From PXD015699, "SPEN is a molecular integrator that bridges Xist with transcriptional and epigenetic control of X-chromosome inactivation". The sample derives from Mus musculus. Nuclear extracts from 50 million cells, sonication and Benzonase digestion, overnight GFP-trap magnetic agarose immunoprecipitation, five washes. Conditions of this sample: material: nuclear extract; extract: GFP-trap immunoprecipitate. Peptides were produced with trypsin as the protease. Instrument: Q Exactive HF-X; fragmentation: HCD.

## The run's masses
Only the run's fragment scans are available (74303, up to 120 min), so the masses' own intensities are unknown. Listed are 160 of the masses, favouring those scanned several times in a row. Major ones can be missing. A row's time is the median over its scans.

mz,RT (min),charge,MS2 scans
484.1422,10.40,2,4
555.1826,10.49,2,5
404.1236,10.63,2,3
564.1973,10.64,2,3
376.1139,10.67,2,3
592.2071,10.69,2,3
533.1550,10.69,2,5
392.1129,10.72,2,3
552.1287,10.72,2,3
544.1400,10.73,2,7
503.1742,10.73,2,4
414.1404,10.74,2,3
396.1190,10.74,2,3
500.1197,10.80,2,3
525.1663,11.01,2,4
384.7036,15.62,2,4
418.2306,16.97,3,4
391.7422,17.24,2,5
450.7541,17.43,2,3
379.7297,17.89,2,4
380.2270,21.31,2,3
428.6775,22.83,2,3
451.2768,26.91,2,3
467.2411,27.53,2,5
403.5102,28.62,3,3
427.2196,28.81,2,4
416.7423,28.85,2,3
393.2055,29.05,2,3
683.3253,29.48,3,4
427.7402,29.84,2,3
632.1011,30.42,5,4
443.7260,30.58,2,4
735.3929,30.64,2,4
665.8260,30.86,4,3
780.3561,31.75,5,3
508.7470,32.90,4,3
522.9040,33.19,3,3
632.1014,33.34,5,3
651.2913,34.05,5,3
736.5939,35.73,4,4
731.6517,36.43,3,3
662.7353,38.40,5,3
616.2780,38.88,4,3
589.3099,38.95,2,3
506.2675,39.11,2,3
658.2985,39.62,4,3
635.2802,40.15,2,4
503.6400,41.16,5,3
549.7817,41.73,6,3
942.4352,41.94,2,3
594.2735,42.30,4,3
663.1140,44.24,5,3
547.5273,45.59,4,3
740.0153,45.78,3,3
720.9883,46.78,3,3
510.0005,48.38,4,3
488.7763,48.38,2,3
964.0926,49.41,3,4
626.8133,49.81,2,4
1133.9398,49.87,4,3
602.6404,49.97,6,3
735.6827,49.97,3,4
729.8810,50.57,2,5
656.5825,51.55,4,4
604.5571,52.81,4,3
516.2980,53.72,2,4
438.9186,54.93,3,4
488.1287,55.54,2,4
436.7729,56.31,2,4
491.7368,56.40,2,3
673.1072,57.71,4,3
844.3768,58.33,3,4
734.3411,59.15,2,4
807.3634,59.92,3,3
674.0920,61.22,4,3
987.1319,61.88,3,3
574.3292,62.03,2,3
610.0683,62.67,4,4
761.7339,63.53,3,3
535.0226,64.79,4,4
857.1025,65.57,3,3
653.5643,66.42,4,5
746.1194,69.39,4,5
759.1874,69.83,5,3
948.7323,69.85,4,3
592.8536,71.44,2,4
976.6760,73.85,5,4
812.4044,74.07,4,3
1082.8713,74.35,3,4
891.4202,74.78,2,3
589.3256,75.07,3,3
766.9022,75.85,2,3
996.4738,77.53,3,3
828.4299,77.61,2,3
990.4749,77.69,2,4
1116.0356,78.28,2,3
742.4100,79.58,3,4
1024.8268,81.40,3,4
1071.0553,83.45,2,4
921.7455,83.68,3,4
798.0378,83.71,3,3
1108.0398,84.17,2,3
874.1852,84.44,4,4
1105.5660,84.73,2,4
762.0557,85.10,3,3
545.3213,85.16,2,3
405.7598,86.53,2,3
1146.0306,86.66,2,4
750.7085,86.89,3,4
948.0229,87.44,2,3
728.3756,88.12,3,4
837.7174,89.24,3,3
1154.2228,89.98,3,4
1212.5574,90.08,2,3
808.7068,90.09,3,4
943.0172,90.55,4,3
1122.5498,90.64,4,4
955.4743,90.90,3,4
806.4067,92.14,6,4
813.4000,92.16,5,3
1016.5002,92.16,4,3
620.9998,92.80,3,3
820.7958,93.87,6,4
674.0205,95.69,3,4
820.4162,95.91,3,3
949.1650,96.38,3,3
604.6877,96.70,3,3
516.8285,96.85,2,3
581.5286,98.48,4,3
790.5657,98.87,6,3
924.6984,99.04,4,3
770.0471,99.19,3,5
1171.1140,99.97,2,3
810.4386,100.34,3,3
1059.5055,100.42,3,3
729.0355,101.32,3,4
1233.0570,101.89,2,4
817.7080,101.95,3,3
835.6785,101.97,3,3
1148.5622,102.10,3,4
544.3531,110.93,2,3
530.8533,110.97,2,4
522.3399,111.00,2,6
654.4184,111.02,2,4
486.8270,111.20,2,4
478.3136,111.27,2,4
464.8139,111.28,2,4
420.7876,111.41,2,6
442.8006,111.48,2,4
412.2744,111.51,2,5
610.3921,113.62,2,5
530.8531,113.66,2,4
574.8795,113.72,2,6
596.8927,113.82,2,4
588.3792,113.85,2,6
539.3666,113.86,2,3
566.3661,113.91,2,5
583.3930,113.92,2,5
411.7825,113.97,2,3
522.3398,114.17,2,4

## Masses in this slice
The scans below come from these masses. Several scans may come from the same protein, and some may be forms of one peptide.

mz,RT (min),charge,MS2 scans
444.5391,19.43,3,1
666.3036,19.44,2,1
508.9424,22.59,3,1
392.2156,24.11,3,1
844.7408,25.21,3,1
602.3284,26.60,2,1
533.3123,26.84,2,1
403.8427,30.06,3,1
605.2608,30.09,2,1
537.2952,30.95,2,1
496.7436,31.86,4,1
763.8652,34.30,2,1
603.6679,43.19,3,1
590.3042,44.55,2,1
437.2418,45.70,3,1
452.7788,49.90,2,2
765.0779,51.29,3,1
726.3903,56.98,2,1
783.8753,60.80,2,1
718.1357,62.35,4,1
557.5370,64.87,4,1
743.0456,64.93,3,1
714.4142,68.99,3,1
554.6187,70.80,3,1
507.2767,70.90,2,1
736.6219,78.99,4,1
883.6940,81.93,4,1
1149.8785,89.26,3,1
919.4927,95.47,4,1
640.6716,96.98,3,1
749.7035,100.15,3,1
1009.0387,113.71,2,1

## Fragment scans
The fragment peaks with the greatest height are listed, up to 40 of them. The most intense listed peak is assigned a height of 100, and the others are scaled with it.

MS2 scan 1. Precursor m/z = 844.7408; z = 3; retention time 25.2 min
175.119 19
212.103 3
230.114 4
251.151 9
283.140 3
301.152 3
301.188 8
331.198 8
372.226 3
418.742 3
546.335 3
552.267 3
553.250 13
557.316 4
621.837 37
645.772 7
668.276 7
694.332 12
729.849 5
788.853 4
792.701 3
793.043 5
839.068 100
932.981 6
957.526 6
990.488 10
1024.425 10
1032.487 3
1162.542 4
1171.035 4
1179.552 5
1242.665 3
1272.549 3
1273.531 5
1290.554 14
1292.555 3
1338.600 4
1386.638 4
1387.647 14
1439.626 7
Fragment assignments: 175.119 [y1+]; 957.526 [y9+]; 557.316 [y10++]; 1242.665 [y11+]; 621.837 [y11++]; 932.981 [y16++]; 990.488 [y17++]; 553.250 [b5+]; 668.276 [b6+]; 1290.554 [b11+]; 645.772 [b11++]; 1179.552 [b21++]; 1272.549 [b11-H2O+]; 1273.531 [b11-NH3+]; 1171.035 [b21-NH3++]; 839.068 [precursor-NH3+++]
Ranked matches:
* HSGRDDTSRYDERPGPSPLPHR, 0.90

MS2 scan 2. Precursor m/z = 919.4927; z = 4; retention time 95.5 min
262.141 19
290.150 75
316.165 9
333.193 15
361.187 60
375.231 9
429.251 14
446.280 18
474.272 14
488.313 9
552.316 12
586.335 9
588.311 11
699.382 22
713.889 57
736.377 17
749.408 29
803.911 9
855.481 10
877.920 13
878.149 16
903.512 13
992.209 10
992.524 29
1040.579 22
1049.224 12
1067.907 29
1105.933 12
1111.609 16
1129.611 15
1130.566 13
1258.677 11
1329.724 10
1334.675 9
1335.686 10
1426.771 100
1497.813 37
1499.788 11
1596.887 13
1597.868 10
Fragment assignments: 262.141 [y2+]; 375.231 [y3+]; 488.313 [y4+]; 903.512 [y8+]; 1040.579 [y9+]; 1111.609 [y10+]; 1258.677 [y11+]; 1329.724 [y12+]; 1426.771 [y13+]; 713.889 [y13++]; 1497.813 [y14+]; 749.408 [y14++]; 1596.887 [y15+]; 855.481 [y16++]; 1067.907 [y32+++]; 290.150 [b3+]; 361.187 [b4+]; 474.272 [b5+]; 588.311 [b7+]; 333.193 [a4+]; 446.280 [a5+]; 316.165 [internal PAF]
Ranked matches:
* AAFALGGLGSGFASTKEELSALVAPAFAHTSQVLIDK, 0.90

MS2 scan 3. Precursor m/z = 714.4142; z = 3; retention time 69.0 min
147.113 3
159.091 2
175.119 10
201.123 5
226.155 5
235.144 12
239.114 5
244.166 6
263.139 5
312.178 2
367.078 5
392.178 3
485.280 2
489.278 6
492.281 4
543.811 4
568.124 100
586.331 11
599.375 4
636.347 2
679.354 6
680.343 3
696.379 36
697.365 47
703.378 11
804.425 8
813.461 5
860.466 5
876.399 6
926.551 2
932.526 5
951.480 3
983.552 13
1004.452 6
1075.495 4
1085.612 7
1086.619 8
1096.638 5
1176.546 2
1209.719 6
Fragment assignments: 147.113 [y1+]; 244.166 [y2+]; 703.378 [y7+]; 804.425 [y8+]; 932.526 [y9+]; 983.552 [b9+]; 492.281 [b9++]; 1096.638 [b10+]; 1209.719 [b11+]; 226.155 [y2-H2O+]
Ranked matches:
* ILREGSVLDILKTPGFASPK, 0.90
Likely interfering peptide: YVELFLNSTAGASGGAYEHR, charge 3, m/z 714.68; its peaks: 175.119 [y1+]; 263.139 [b2+]; 312.178 [y2+]; 876.399 [y8+]; 1004.452 [y10+]; 1075.495 [y11+]; 1176.546 [y12+]

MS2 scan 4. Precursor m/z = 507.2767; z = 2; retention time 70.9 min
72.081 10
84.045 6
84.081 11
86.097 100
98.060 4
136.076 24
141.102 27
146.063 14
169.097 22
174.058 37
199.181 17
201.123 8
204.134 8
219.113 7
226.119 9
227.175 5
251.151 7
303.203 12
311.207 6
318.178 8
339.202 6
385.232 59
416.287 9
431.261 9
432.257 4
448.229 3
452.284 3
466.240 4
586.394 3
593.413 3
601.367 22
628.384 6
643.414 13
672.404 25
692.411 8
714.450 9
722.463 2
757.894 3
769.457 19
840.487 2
Fragment assignments: 204.134 [y2+]; 318.178 [y3+]; 431.261 [y4+]; 601.367 [y6+]; 672.404 [y7+]; 769.457 [y8+]; 385.232 [y8++]; 840.487 [y9+]; 174.058 [b1+]; 146.063 [a1+]; 141.102 [internal AP-CO]; 169.097 [internal AP]; 226.119 [internal PAG]; 339.202 [internal PAGI]; 452.284 [internal PAGIL]; 84.081 [K-NH3 immonium]; 86.097 [L/I immonium]
Ranked matches:
* [Acetyl]-MAPAGILNGK, 0.99
Likely interfering peptide: LLIHQSLAGGIIGVK, charge 3, m/z 506.98; its peaks: 227.175 [b2+]; 303.203 [y3+]; 416.287 [y4+]; 586.394 [y6+]; 643.414 [y7+]; 692.411 [b6+]; 714.450 [y8+]

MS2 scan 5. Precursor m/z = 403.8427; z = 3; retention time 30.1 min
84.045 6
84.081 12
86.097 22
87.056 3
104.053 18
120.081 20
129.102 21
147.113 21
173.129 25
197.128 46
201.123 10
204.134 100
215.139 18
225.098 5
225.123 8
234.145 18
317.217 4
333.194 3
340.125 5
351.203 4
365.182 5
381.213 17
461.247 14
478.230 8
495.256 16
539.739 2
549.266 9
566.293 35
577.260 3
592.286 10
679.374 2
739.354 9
Fragment assignments: 461.247 [y5+]; 592.286 [y6+]; 739.354 [y7+]; 539.739 [y10++]; 104.053 [M immonium]; 120.081 [F immonium]
Ranked matches:
* MDSHFMGAASR, 0.99
Likely interfering peptide: ELANFSK, charge 2, m/z 404.71; its peaks: 147.113 [y1+]; 234.145 [y2+]; 381.213 [y3+]; 495.256 [y4+]; 566.293 [y5+]; 679.374 [y6+]

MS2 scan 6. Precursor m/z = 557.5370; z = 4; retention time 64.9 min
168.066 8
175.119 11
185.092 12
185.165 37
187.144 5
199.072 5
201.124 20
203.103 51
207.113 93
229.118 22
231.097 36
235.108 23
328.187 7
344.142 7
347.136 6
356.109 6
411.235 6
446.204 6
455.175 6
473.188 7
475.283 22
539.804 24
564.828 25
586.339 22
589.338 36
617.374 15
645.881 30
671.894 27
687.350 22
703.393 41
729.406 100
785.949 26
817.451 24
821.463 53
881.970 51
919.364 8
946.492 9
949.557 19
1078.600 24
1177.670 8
Fragment assignments: 617.374 [y5+]; 821.463 [y7+]; 411.235 [y7++]; 949.557 [y8+]; 475.283 [y8++]; 1078.600 [y9+]; 539.804 [y9++]; 1177.670 [y10+]; 589.338 [y10++]; 645.881 [y11++]; 703.393 [y12++]; 817.451 [y14++]; 881.970 [y15++]; 946.492 [y16++]; 235.108 [b2+]; 919.364 [b8-H2O+]; 207.113 [a2+]; 201.124 [internal DL-CO]; 203.103 [internal TE-CO]; 229.118 [internal DL]; 231.097 [internal TE]; 328.187 [internal DLV]; 473.188 [internal EDLD]
Ranked matches:
* AYTEEDLDLVEKGFSNLRK, 0.99

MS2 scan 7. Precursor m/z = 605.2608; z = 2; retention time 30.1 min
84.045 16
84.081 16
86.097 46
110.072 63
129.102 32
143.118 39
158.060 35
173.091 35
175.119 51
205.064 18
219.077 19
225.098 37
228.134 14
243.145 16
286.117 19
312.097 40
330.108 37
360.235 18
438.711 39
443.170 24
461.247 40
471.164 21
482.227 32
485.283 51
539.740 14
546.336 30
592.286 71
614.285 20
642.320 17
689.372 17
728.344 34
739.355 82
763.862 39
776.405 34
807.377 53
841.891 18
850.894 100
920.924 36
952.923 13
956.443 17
Same neutral mass as scan 5, at another charge and at about the same time. Shared peaks include that scan's y5+, y6+, y7+ and y10++.
Fragment assignments: 175.119 [y1+]; 461.247 [y5+]; 592.286 [y6+]; 739.355 [y7+]; 438.711 [y8++]; 482.227 [y9++]; 539.740 [y10++]; 471.164 [b4+]; 219.077 [a2+]; 443.170 [a4+]; 110.072 [H immonium]
Ranked matches:
* MDSHFMGAASR, 0.99

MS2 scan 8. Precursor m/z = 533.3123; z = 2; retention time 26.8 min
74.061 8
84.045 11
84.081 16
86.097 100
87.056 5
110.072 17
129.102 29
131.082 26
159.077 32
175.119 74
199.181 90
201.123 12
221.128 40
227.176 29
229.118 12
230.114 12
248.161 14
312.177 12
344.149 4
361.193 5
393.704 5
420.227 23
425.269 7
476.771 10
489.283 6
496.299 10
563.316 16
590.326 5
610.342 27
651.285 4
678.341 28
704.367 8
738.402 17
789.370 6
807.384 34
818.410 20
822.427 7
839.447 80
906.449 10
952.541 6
Fragment assignments: 175.119 [y1+]; 312.177 [y2+]; 496.299 [y4+]; 610.342 [y5+]; 738.402 [y6+]; 839.447 [y7+]; 420.227 [y7++]; 952.541 [y8+]; 476.771 [y8++]; 227.176 [b2+]; 361.193 [y6-NH3++]; 822.427 [y7-NH3+]; 199.181 [a2+]; 230.114 [internal TQ]; 74.061 [T immonium]; 84.045 [Q-NH3 immonium]; 86.097 [L/I immonium]; 87.056 [N immonium]; 110.072 [H immonium]
Ranked matches:
* IITQNALHR, 0.99

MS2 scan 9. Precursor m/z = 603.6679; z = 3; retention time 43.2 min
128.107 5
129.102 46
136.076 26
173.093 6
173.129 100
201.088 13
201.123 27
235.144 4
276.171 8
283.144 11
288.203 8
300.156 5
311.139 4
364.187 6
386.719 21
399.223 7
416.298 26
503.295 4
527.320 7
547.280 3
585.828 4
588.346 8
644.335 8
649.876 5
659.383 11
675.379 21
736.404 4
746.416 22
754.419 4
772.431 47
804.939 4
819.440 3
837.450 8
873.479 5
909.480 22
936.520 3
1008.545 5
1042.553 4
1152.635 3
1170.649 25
Fragment assignments: 416.298 [y3+]; 588.346 [y5+]; 675.379 [y6+]; 772.431 [y7+]; 386.719 [y7++]; 873.479 [y8+]; 1170.649 [y11+]; 585.828 [y11++]; 649.876 [y12++]; 804.939 [y14++]; 201.123 [b2+]; 364.187 [b3+]; 736.404 [b6+]; 936.520 [b8+]; 129.102 [y1-H2O+]; 754.419 [y7-H2O+]; 1152.635 [y11-H2O+]; 173.129 [a2+]; 276.171 [internal FK]; 283.144 [internal YF-CO]; 311.139 [internal YF]; 399.223 [internal PSLT]; 136.076 [Y immonium]
Ranked matches:
* TVYFKPSLTPSGDLRK, 0.99

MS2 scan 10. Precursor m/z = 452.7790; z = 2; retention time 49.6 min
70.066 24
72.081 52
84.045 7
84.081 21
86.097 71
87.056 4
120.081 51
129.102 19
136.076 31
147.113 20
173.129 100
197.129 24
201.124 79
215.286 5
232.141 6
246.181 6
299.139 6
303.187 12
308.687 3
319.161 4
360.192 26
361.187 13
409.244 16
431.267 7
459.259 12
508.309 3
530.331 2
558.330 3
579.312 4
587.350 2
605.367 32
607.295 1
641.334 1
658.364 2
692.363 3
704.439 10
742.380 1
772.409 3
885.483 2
Fragment assignments: 147.113 [y1+]; 246.181 [y2+]; 409.244 [y3+]; 508.309 [y4+]; 605.367 [y5+]; 303.187 [y5++]; 704.439 [y6+]; 201.124 [b2+]; 129.102 [y1-H2O+]; 173.129 [a2+]; 197.129 [internal VP]; 360.192 [internal PVY]; 459.259 [internal VPVY]; 70.066 [P immonium]; 72.081 [V immonium]; 84.081 [K-NH3 immonium]; 86.097 [L/I immonium]; 136.076 [Y immonium]
Ranked matches:
* SLVPVYVK, 0.99

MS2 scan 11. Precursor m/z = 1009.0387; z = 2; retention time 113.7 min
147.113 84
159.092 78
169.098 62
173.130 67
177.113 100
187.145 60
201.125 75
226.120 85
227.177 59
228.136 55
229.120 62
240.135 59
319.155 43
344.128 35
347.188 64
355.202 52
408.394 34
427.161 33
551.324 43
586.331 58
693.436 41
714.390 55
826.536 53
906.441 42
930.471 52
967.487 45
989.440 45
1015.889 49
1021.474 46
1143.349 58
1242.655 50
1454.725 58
Fragment assignments: no assignments
Ranked matches: no reliable match

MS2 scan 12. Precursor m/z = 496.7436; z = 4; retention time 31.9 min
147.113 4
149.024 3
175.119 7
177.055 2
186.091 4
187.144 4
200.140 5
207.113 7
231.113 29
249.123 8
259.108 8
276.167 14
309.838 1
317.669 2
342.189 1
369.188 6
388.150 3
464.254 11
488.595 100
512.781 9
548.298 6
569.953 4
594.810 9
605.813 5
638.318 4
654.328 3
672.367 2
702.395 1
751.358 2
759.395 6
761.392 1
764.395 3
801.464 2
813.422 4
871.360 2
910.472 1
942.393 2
Fragment assignments: 175.119 [y1+]; 276.167 [y2+]; 464.254 [y8++]; 309.838 [y8+++]; 512.781 [y9++]; 342.189 [y9+++]; 548.298 [y10++]; 605.813 [y11++]; 488.595 [y13+++]; 569.953 [y15+++]; 813.422 [y7-NH3+]; 910.472 [y8-NH3+]; 259.108 [b2-H2O+]; 388.150 [b3-H2O+]; 871.360 [b7-H2O+]; 942.393 [b8-H2O+]; 249.123 [a2+]; 369.188 [internal DPR]
Ranked matches:
* EFEDPRDAPPPTRAETR, 0.99

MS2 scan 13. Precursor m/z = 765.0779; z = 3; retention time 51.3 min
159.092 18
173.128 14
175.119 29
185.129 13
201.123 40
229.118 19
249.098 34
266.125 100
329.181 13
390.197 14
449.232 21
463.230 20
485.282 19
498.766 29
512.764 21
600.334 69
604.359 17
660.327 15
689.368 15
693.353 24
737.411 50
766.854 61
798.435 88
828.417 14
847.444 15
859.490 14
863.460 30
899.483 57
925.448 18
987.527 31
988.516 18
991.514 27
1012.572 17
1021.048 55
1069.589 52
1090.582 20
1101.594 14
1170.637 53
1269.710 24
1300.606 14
Fragment assignments: 390.197 [y4+]; 600.334 [y6+]; 798.435 [y8+]; 899.483 [y9+]; 1012.572 [y10+]; 1069.589 [y11+]; 1170.637 [y12+]; 1269.710 [y13+]; 266.125 [b2+]; 925.448 [b8+]; 463.230 [b8++]; 512.764 [b9++]; 847.444 [b16++]; 249.098 [b2-NH3+]; 689.368 [b13-NH3++]; 173.128 [internal VT-CO]; 201.123 [internal VT]
Ranked matches:
* HQPDGKYVVVTGITPTPLGEGK, 0.90

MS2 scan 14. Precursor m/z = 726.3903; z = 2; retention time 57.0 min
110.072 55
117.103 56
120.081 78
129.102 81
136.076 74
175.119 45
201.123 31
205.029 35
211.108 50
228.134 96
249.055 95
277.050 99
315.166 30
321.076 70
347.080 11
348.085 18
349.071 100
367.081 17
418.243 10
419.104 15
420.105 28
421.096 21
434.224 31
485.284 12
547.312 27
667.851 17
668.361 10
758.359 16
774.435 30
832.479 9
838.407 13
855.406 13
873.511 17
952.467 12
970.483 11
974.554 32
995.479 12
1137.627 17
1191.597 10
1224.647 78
Fragment assignments: 434.224 [y4+]; 547.312 [y5+]; 774.435 [y7+]; 873.511 [y8+]; 974.554 [y9+]; 1137.627 [y10+]; 1224.647 [y11+]; 228.134 [b2+]; 315.166 [b3+]; 129.102 [y1-H2O+]; 667.851 [y12-H2O++]; 211.108 [b2-NH3+]; 136.076 [Y immonium]
Ranked matches:
* VQSYTVNILGETK, 0.99

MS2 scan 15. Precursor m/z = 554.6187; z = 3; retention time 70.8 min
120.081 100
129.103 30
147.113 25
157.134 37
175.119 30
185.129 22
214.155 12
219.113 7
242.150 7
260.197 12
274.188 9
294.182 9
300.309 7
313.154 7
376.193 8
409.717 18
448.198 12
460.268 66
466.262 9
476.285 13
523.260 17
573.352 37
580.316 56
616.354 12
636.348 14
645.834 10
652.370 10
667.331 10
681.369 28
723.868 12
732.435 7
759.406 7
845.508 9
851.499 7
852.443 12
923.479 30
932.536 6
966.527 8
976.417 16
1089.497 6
Fragment assignments: 175.119 [y1+]; 274.188 [y2+]; 460.268 [y3+]; 573.352 [y4+]; 448.198 [b3+]; 976.417 [b8+]; 1089.497 [b9+]; 120.081 [F immonium]
Ranked matches:
* FYHLADDNLIWVR, 0.99

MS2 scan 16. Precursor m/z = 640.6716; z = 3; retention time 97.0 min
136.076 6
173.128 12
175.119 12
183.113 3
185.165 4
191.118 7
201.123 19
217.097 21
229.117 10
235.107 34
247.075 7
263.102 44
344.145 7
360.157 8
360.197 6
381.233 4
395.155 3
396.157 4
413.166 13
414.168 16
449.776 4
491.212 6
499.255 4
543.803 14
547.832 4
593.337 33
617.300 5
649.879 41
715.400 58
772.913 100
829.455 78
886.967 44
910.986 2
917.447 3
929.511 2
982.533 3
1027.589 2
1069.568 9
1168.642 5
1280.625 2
Fragment assignments: 175.119 [y1+]; 360.197 [y3+]; 617.300 [y5+]; 543.803 [y9++]; 593.337 [y10++]; 649.879 [y11++]; 715.400 [y12++]; 772.913 [y13++]; 829.455 [y14++]; 886.967 [y15++]; 263.102 [b2+]; 491.212 [b4+]; 982.533 [y8-NH3+]; 1069.568 [y9-NH3+]; 1168.642 [y10-NH3+]; 235.107 [a2+]; 173.128 [internal SL-CO]; 183.113 [internal SL-H2O]; 201.123 [internal SL]; 229.117 [internal DI]; 247.075 [internal DM]; 344.145 [internal DID]; 360.157 [internal IDM]
Ranked matches:
* FDIDMLVSLLRQENAR, 0.99

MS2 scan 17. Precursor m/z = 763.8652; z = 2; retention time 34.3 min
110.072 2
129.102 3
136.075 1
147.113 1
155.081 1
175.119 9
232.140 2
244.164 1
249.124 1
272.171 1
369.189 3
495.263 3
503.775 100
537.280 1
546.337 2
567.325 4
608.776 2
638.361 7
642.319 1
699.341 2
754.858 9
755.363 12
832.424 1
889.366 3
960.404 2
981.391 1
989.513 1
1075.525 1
Fragment assignments: 175.119 [y1+]; 567.325 [y5+]; 638.361 [y6+]; 503.775 [y9++]; 699.341 [y12++]; 889.366 [b7+]; 960.404 [b8+]; 989.513 [y9-NH3+]; 495.263 [y9-NH3++]; 249.124 [a2+]; 754.858 [precursor-H2O++]; 369.189 [internal DPR]; 537.280 [internal PRDAP]; 755.363 [precursor-H2O++ isotope]
Ranked matches:
* EFEDPRDAPPPTR, 0.90

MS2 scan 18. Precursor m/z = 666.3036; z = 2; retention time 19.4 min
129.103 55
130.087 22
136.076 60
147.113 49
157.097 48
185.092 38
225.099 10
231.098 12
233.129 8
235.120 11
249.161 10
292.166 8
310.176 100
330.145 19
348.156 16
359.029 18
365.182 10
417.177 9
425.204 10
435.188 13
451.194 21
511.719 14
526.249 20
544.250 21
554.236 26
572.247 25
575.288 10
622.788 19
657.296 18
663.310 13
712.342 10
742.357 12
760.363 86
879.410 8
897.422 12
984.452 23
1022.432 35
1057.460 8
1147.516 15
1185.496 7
Fragment assignments: 147.113 [y1+]; 310.176 [y2+]; 425.204 [y3+]; 526.249 [y4+]; 663.310 [y5+]; 760.363 [y6+]; 897.422 [y7+]; 984.452 [y8+]; 1147.516 [y9+]; 622.788 [y10++]; 185.092 [b2+]; 348.156 [b3+]; 435.188 [b4+]; 572.247 [b5+]; 1022.432 [b9+]; 511.719 [b9++]; 1185.496 [b10+]; 129.103 [y1-H2O+]; 130.087 [y1-NH3+]; 292.166 [y2-H2O+]; 742.357 [y6-H2O+]; 879.410 [y7-H2O+]; 330.145 [b3-H2O+]; 417.177 [b4-H2O+]; 554.236 [b5-H2O+]; 157.097 [a2+]; 544.250 [a5+]; 657.296 [precursor-H2O++]; 225.099 [internal SH]; 235.120 [internal HP]; 451.194 [internal PHTD]; 136.076 [Y immonium]
Ranked matches:
* SPYSHPHTDYK, 0.99

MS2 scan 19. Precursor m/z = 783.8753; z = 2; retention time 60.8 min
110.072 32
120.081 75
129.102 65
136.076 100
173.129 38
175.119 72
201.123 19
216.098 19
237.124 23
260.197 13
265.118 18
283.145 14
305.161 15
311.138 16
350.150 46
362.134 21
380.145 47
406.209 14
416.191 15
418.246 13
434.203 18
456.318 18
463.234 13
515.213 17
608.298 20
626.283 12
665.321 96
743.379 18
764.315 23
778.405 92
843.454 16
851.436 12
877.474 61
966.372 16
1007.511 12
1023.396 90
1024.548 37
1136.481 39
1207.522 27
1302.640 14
Fragment assignments: 175.119 [y1+]; 608.298 [y6+]; 665.321 [y7+]; 778.405 [y8+]; 877.474 [y9+]; 1024.548 [y10+]; 1302.640 [y12+]; 265.118 [b2+]; 380.145 [b3+]; 1007.511 [y10-NH3+]; 362.134 [b3-H2O+]; 237.124 [a2+]; 283.145 [internal YF-CO]; 311.138 [internal YF]; 120.081 [F immonium]; 136.076 [Y immonium]
Ranked matches:
* YTDYFVIGSGTSTR, 0.99

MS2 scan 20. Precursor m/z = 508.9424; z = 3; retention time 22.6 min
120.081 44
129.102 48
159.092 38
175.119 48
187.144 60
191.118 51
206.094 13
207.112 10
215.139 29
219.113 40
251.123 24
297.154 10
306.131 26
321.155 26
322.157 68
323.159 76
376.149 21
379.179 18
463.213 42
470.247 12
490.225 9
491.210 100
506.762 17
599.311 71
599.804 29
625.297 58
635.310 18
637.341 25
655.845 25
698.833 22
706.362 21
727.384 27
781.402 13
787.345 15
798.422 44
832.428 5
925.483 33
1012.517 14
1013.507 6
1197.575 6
Fragment assignments: 175.119 [y1+]; 470.247 [y4+]; 727.384 [y6+]; 925.483 [y8+]; 1012.517 [y9+]; 506.762 [y9++]; 655.845 [y12++]; 706.362 [y13++]; 215.139 [b2+]; 781.402 [b8-NH3+]; 187.144 [a2+]
Ranked matches:
* ITIGQSPTEKGHTR, 0.99

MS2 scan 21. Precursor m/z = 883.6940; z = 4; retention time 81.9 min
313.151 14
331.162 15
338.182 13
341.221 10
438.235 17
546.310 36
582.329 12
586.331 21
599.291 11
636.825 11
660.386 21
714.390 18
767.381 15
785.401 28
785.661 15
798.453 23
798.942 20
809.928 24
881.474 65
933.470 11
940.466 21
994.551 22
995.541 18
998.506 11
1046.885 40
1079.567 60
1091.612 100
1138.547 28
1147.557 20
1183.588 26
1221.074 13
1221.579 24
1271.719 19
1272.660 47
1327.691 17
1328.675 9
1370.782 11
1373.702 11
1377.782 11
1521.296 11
Fragment assignments: 881.474 [y9+]; 994.551 [y10+]; 1091.612 [y11+]; 546.310 [y11++]; 338.182 [b3+]; 599.291 [b5+]; 785.401 [b7+]; 1147.557 [b22++]; 1221.074 [b23++]; 940.466 [y19-NH3++]; 767.381 [b7-H2O+]; 1138.547 [b22-H2O++]; 313.151 [internal QPS]; 1221.579 [b23++ isotope]
Ranked matches:
* SHLNFSVLESPALHCQPSTSSAFPIGSSGFSLVK, 0.60
* anything else, 0.40

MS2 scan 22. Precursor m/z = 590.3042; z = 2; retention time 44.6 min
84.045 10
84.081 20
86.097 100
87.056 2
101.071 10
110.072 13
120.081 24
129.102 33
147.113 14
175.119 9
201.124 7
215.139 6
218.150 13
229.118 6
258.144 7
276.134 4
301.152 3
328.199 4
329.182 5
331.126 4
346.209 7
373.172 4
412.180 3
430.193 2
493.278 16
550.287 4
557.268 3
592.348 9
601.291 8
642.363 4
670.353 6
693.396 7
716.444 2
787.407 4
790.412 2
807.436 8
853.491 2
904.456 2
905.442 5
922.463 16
Fragment assignments: 147.113 [y1+]; 218.150 [y2+]; 346.209 [y3+]; 493.278 [y4+]; 592.348 [y5+]; 693.396 [y6+]; 807.436 [y7+]; 922.463 [y8+]; 258.144 [b3+]; 373.172 [b4+]; 129.102 [y1-H2O+]; 201.124 [y2-NH3+]; 328.199 [y3-H2O+]; 329.182 [y3-NH3+]; 790.412 [y7-NH3+]; 904.456 [y8-H2O+]; 905.442 [y8-NH3+]; 229.118 [internal ID]; 276.134 [internal FQ]; 331.126 [internal DNT]; 430.193 [internal DNTV]; 84.045 [Q-NH3 immonium]; 84.081 [K-NH3 immonium]; 86.097 [L/I immonium]; 87.056 [N immonium]; 101.071 [Q immonium]; 120.081 [F immonium]
Ranked matches:
* SGIDNTVFQAK, 0.99

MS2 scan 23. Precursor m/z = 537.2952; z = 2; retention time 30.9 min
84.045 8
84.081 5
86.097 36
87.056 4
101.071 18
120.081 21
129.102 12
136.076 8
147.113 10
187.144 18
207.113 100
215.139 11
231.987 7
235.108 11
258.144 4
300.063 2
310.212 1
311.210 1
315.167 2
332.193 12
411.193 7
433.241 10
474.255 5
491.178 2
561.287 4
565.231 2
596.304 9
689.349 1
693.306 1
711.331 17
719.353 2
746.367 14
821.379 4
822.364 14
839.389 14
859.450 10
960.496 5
Relative to scan 20, this peptide measures about 451.23 Da lighter. The peaks in common include scan 20's b2+. Moved by the same mass: scan 20's y8+ to 474.255 (y4+ here), y9+ to 561.287 (y5+ here).
Fragment assignments: 147.113 [y1+]; 474.255 [y4+]; 561.287 [y5+]; 689.349 [y6+]; 746.367 [y7+]; 859.450 [y8+]; 960.496 [y9+]; 215.139 [b2+]; 129.102 [y1-H2O+]; 258.144 [y2-H2O+]; 310.212 [b3-H2O+]; 187.144 [a2+]; 84.045 [E-H2O immonium]; 84.081 [K-NH3 immonium]; 86.097 [L/I immonium]; 101.071 [Q immonium]
Ranked matches:
* ITIGQSPTEK, 0.99
Likely interfering peptide: SFQDYTGQK, charge 2, m/z 537.25; its peaks: 235.108 [b2+]; 332.193 [y3+]; 433.241 [y4+]; 596.304 [y5+]; 711.331 [y6+]; 839.389 [y7+]

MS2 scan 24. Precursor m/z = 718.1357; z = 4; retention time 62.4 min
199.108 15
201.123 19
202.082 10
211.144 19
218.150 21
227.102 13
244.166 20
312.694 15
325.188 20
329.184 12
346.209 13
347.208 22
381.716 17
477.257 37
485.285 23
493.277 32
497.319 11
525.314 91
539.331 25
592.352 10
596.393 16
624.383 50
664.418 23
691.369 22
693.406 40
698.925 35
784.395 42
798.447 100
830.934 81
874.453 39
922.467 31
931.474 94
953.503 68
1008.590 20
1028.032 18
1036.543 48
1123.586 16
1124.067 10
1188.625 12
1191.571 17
Relative to scan 22, the neutral mass is about 1689.92 Da heavier. Shared peaks include that scan's y2+, y3+, y4+, y5+ and y8+.
Fragment assignments: 218.150 [y2+]; 346.209 [y3+]; 493.277 [y4+]; 592.352 [y5+]; 922.467 [y8+]; 830.934 [y15++]; 874.453 [y16++]; 931.474 [y17++]; 1036.543 [y19++]; 691.369 [y19+++]; 525.314 [b5+]; 624.383 [b6+]; 312.694 [b6++]; 798.447 [b8+]; 1008.590 [b10+]; 201.123 [y2-NH3+]; 329.184 [y3-NH3+]; 1028.032 [y19-NH3++]; 347.208 [b7-H2O++]; 497.319 [a5+]; 596.393 [a6+]; 202.082 [internal NS]; 211.144 [internal IP]; 325.188 [internal PLN]
Ranked matches:
* RIPSAVSSPLNSPLDRSGIDNTVFQAK, 0.90

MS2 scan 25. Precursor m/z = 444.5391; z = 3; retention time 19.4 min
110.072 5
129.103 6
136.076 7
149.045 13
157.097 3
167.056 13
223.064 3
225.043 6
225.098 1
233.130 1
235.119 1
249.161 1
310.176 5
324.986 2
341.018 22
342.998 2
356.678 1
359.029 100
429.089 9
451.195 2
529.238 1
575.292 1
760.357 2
Fragment assignments: 310.176 [y2+]; 760.357 [y6+]; 129.103 [y1-H2O+]; 157.097 [a2+]; 110.072 [H immonium]; 136.076 [Y immonium]
Ranked matches:
* SPYSHPHTDYK, 0.60
* anything else, 0.40

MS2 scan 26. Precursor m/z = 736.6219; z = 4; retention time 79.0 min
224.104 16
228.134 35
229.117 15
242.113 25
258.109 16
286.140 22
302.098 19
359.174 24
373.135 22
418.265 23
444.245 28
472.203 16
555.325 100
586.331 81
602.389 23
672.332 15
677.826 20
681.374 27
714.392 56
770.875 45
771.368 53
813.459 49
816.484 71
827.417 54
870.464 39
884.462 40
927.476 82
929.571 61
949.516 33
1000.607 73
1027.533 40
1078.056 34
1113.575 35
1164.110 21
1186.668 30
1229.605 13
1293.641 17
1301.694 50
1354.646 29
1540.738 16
Fragment assignments: 681.374 [y5+]; 1354.646 [y10+]; 677.826 [y10++]; 1540.738 [y12+]; 770.875 [y12++]; 827.417 [y13++]; 927.476 [y15++]; 1027.533 [y17++]; 1078.056 [y18++]; 1113.575 [y19++]; 1164.110 [y20++]; 242.113 [b3-H2O+]; 302.098 [internal EDG]
Ranked matches:
* ATSVEETATSLSLLSVWDKEDGYWKK, 0.90

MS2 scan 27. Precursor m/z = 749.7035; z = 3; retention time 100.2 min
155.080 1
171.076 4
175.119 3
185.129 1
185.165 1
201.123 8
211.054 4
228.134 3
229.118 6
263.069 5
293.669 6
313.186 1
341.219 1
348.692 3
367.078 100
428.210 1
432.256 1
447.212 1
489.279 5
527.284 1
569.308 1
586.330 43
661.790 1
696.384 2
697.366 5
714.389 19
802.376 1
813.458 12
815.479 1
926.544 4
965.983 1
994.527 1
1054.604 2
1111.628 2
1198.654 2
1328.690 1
Fragment assignments: no assignments
Ranked matches: unknown

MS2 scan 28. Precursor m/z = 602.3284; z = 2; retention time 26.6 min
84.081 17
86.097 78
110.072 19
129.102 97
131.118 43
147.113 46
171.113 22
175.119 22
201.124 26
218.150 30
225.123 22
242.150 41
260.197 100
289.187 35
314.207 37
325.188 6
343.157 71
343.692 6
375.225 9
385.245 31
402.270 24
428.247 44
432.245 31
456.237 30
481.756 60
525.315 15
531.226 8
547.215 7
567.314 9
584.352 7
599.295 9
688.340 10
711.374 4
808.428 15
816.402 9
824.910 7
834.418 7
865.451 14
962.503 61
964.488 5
Fragment assignments: 147.113 [y1+]; 218.150 [y2+]; 525.315 [y5+]; 711.374 [y7+]; 808.428 [y8+]; 865.451 [y9+]; 962.503 [y10+]; 481.756 [y10++]; 242.150 [b2+]; 816.402 [b8+]; 129.102 [y1-H2O+]; 201.124 [y2-NH3+]; 225.123 [b2-NH3+]; 456.237 [b9-H2O++]; 171.113 [internal IG]; 84.081 [K-NH3 immonium]; 86.097 [L/I immonium]; 110.072 [H immonium]
Ranked matches:
* LQPGPADHIGAK, 0.99

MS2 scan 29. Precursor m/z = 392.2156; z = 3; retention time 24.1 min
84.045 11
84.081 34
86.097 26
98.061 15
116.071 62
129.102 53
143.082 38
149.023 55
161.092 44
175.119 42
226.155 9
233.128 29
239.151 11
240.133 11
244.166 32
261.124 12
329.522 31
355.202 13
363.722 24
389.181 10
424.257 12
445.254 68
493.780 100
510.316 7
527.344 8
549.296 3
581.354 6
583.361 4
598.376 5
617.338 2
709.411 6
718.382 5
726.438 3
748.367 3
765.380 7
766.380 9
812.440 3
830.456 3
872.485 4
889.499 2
Fragment assignments: 175.119 [y1+]; 527.344 [y4+]; 598.376 [y5+]; 726.438 [y6+]; 363.722 [y6++]; 889.499 [y7+]; 445.254 [y7++]; 493.780 [y8++]; 329.522 [y8+++]; 510.316 [y4-NH3+]; 581.354 [y5-NH3+]; 709.411 [y6-NH3+]; 161.092 [a2+]; 389.181 [internal PYQ]; 84.045 [Q-NH3 immonium]
Ranked matches:
* STPYQAPVRR, 0.99

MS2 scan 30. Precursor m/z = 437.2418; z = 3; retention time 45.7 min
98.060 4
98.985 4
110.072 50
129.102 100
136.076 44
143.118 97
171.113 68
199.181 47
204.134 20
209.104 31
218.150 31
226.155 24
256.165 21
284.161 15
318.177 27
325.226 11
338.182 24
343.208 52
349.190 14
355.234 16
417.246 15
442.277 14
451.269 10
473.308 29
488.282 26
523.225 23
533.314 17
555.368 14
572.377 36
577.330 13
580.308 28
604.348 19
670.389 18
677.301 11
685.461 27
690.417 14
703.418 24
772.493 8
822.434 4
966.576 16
Fragment assignments: 204.134 [y2+]; 318.177 [y3+]; 417.246 [y4+]; 488.282 [y5+]; 338.182 [b3+]; 451.269 [b4+]; 580.308 [b5+]; 822.434 [b7+]; 129.102 [y1-H2O+]; 110.072 [H immonium]
Ranked matches:
* SLHLELEAVNGK, 0.99
Likely interfering peptide: AVVAALMKA, charge 2, m/z 437.27; its peaks: 171.113 [b2+]; 218.150 [y2+]; 349.190 [y3+]; 533.314 [y5+]; 604.348 [y6+]; 703.418 [y7+]

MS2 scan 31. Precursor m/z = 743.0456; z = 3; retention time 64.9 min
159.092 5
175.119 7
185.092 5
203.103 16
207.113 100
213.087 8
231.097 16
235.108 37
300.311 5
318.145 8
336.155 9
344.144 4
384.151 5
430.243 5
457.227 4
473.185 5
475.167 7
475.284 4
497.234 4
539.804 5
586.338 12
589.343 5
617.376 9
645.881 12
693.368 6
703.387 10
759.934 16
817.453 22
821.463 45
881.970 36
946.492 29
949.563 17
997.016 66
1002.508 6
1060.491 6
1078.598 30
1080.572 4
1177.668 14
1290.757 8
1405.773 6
Same neutral mass as scan 6, at another charge and at about the same time. The peaks in common include scan 6's y9++, y10+, y10++, y11++, y12++, y14++, y15++ and y16++.
Fragment assignments: 617.376 [y5+]; 821.463 [y7+]; 949.563 [y8+]; 475.284 [y8++]; 1078.598 [y9+]; 539.804 [y9++]; 1177.668 [y10+]; 589.343 [y10++]; 1290.757 [y11+]; 645.881 [y11++]; 1405.773 [y12+]; 703.387 [y12++]; 759.934 [y13++]; 817.453 [y14++]; 881.970 [y15++]; 946.492 [y16++]; 997.016 [y17++]; 235.108 [b2+]; 336.155 [b3+]; 318.145 [b3-H2O+]; 207.113 [a2+]; 203.103 [internal TE-CO]; 213.087 [internal TE-H2O]; 231.097 [internal TE]; 344.144 [internal DLD]; 457.227 [internal DLDL]; 473.185 [internal EDLD]; 475.167 [internal TEED]
Ranked matches:
* AYTEEDLDLVEKGFSNLRK, 0.99

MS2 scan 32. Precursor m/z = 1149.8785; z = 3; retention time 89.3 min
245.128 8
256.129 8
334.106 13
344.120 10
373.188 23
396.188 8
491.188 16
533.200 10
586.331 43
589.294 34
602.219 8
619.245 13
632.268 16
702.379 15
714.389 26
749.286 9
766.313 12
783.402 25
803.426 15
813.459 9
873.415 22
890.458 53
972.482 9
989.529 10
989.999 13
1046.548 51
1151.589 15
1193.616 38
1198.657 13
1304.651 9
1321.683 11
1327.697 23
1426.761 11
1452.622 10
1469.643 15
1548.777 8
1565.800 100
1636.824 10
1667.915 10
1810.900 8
Fragment assignments: 589.294 [y5+]; 702.379 [y6+]; 803.426 [y7+]; 890.458 [y8+]; 989.529 [y9+]; 1046.548 [y10+]; 1193.616 [y11+]; 1321.683 [y12+]; 1565.800 [y14+]; 783.402 [y14++]; 1636.824 [y15+]; 1810.900 [y17+]; 989.999 [y19++]; 344.120 [b3+]; 491.188 [b4+]; 619.245 [b5+]; 766.313 [b6+]; 1469.643 [b14+]; 1304.651 [y12-NH3+]; 1548.777 [y14-NH3+]; 602.219 [b5-NH3+]; 749.286 [b6-NH3+]; 245.128 [internal PF]; 256.129 [internal PAS]; 373.188 [internal PFQ]
Ranked matches:
* NDNFQFGSSSGLTNPASSAPFQFGVSTLGQQEK, 0.99

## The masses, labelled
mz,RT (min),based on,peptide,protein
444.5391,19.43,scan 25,SPYSHPHTDYK (uncertain),"Tet2, if the peptide is right"
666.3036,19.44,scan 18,SPYSHPHTDYK,Tet2
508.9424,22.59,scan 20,ITIGQSPTEKGHTR,Mthfd1
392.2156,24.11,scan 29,STPYQAPVRR,Nup153
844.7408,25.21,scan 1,HSGRDDTSRYDERPGPSPLPHR,Snrnp70
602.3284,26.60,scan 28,LQPGPADHIGAK,Malsu1
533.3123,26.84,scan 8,IITQNALHR,Scnm1
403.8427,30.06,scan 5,MDSHFMGAASR,Tet2
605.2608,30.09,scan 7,MDSHFMGAASR,Tet2
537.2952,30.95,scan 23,ITIGQSPTEK,Mthfd1
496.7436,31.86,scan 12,EFEDPRDAPPPTRAETR,Snrnp70
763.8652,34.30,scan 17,EFEDPRDAPPPTR,Snrnp70
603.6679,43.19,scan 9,TVYFKPSLTPSGDLRK,Nup153
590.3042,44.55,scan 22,SGIDNTVFQAK,Nup153
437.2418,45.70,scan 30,SLHLELEAVNGK,Itsn2
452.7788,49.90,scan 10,SLVPVYVK,Adnp2
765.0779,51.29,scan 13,HQPDGKYVVVTGITPTPLGEGK,Mthfd1
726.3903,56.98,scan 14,VQSYTVNILGETK,Adnp2
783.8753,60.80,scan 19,YTDYFVIGSGTSTR,Malsu1
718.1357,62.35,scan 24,RIPSAVSSPLNSPLDRSGIDNTVFQAK,Nup153
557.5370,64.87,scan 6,AYTEEDLDLVEKGFSNLRK,Mthfd1
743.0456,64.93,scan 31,AYTEEDLDLVEKGFSNLRK,Mthfd1
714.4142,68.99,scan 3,ILREGSVLDILKTPGFASPK,Nup153
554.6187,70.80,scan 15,FYHLADDNLIWVR,Fbxo15
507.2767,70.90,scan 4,[Acetyl]-MAPAGILNGK,Mthfd1
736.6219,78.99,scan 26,ATSVEETATSLSLLSVWDKEDGYWKK,Fbxo15
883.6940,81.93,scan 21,SHLNFSVLESPALHCQPSTSSAFPIGSSGFSLVK (uncertain),"Nup153, if the peptide is right"
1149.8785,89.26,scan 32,NDNFQFGSSSGLTNPASSAPFQFGVSTLGQQEK,Nup153
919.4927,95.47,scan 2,AAFALGGLGSGFASTKEELSALVAPAFAHTSQVLIDK,Cad
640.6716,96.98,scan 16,FDIDMLVSLLRQENAR,Malsu1
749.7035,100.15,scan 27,no label,-
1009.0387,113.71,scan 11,no label,-

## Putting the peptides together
- Scans 1, 12 and 17: 3 peptides of U1 small nuclear ribonucleoprotein 70 kDa (Snrnp70, Q62376). These scans cover residues 47-63 and 210-231 of its 448 residues.
- Scans 3, 9, 22, 24, 29 and 32: 6 peptides of Nuclear pore complex protein Nup153 (Nup153, E9Q3G8). These scans cover residues 281-290, 328-354, 381-396, 598-617 and 967-999 of its 1462 residues. Scan 21 may belong here too.
- Scans 4, 6, 13, 20, 23 and 31: 5 peptides of C-1-tetrahydrofolate synthase, cytoplasmic (Mthfd1, Q922D8). These scans cover residues 1-10, 365-386, 544-557 and 722-740 of its 935 residues.
- Scans 5, 7 and 18: 2 peptides of Methylcytosine dioxygenase TET2 (Tet2, Q4JK59). These scans cover residues 1654-1675 of its 1912 residues. Scan 25 may belong here too.
- Scans 10 and 14: 2 peptides of Activity-dependent neuroprotector homeobox protein 2 (Adnp2, Q8CHC8). These scans cover residues 134-146 and 881-888 of its 1165 residues.
- Scans 15 and 26: 2 peptides of F-box only protein 15 (Fbxo15, Q9QZN0). These scans cover residues 28-40 and 55-80 of its 433 residues.
- Scans 16, 19 and 28: 3 peptides of Mitochondrial assembly of ribosomal large subunit protein 1 (Malsu1, Q9CWV0). These scans cover residues 74-101 and 114-127 of its 228 residues.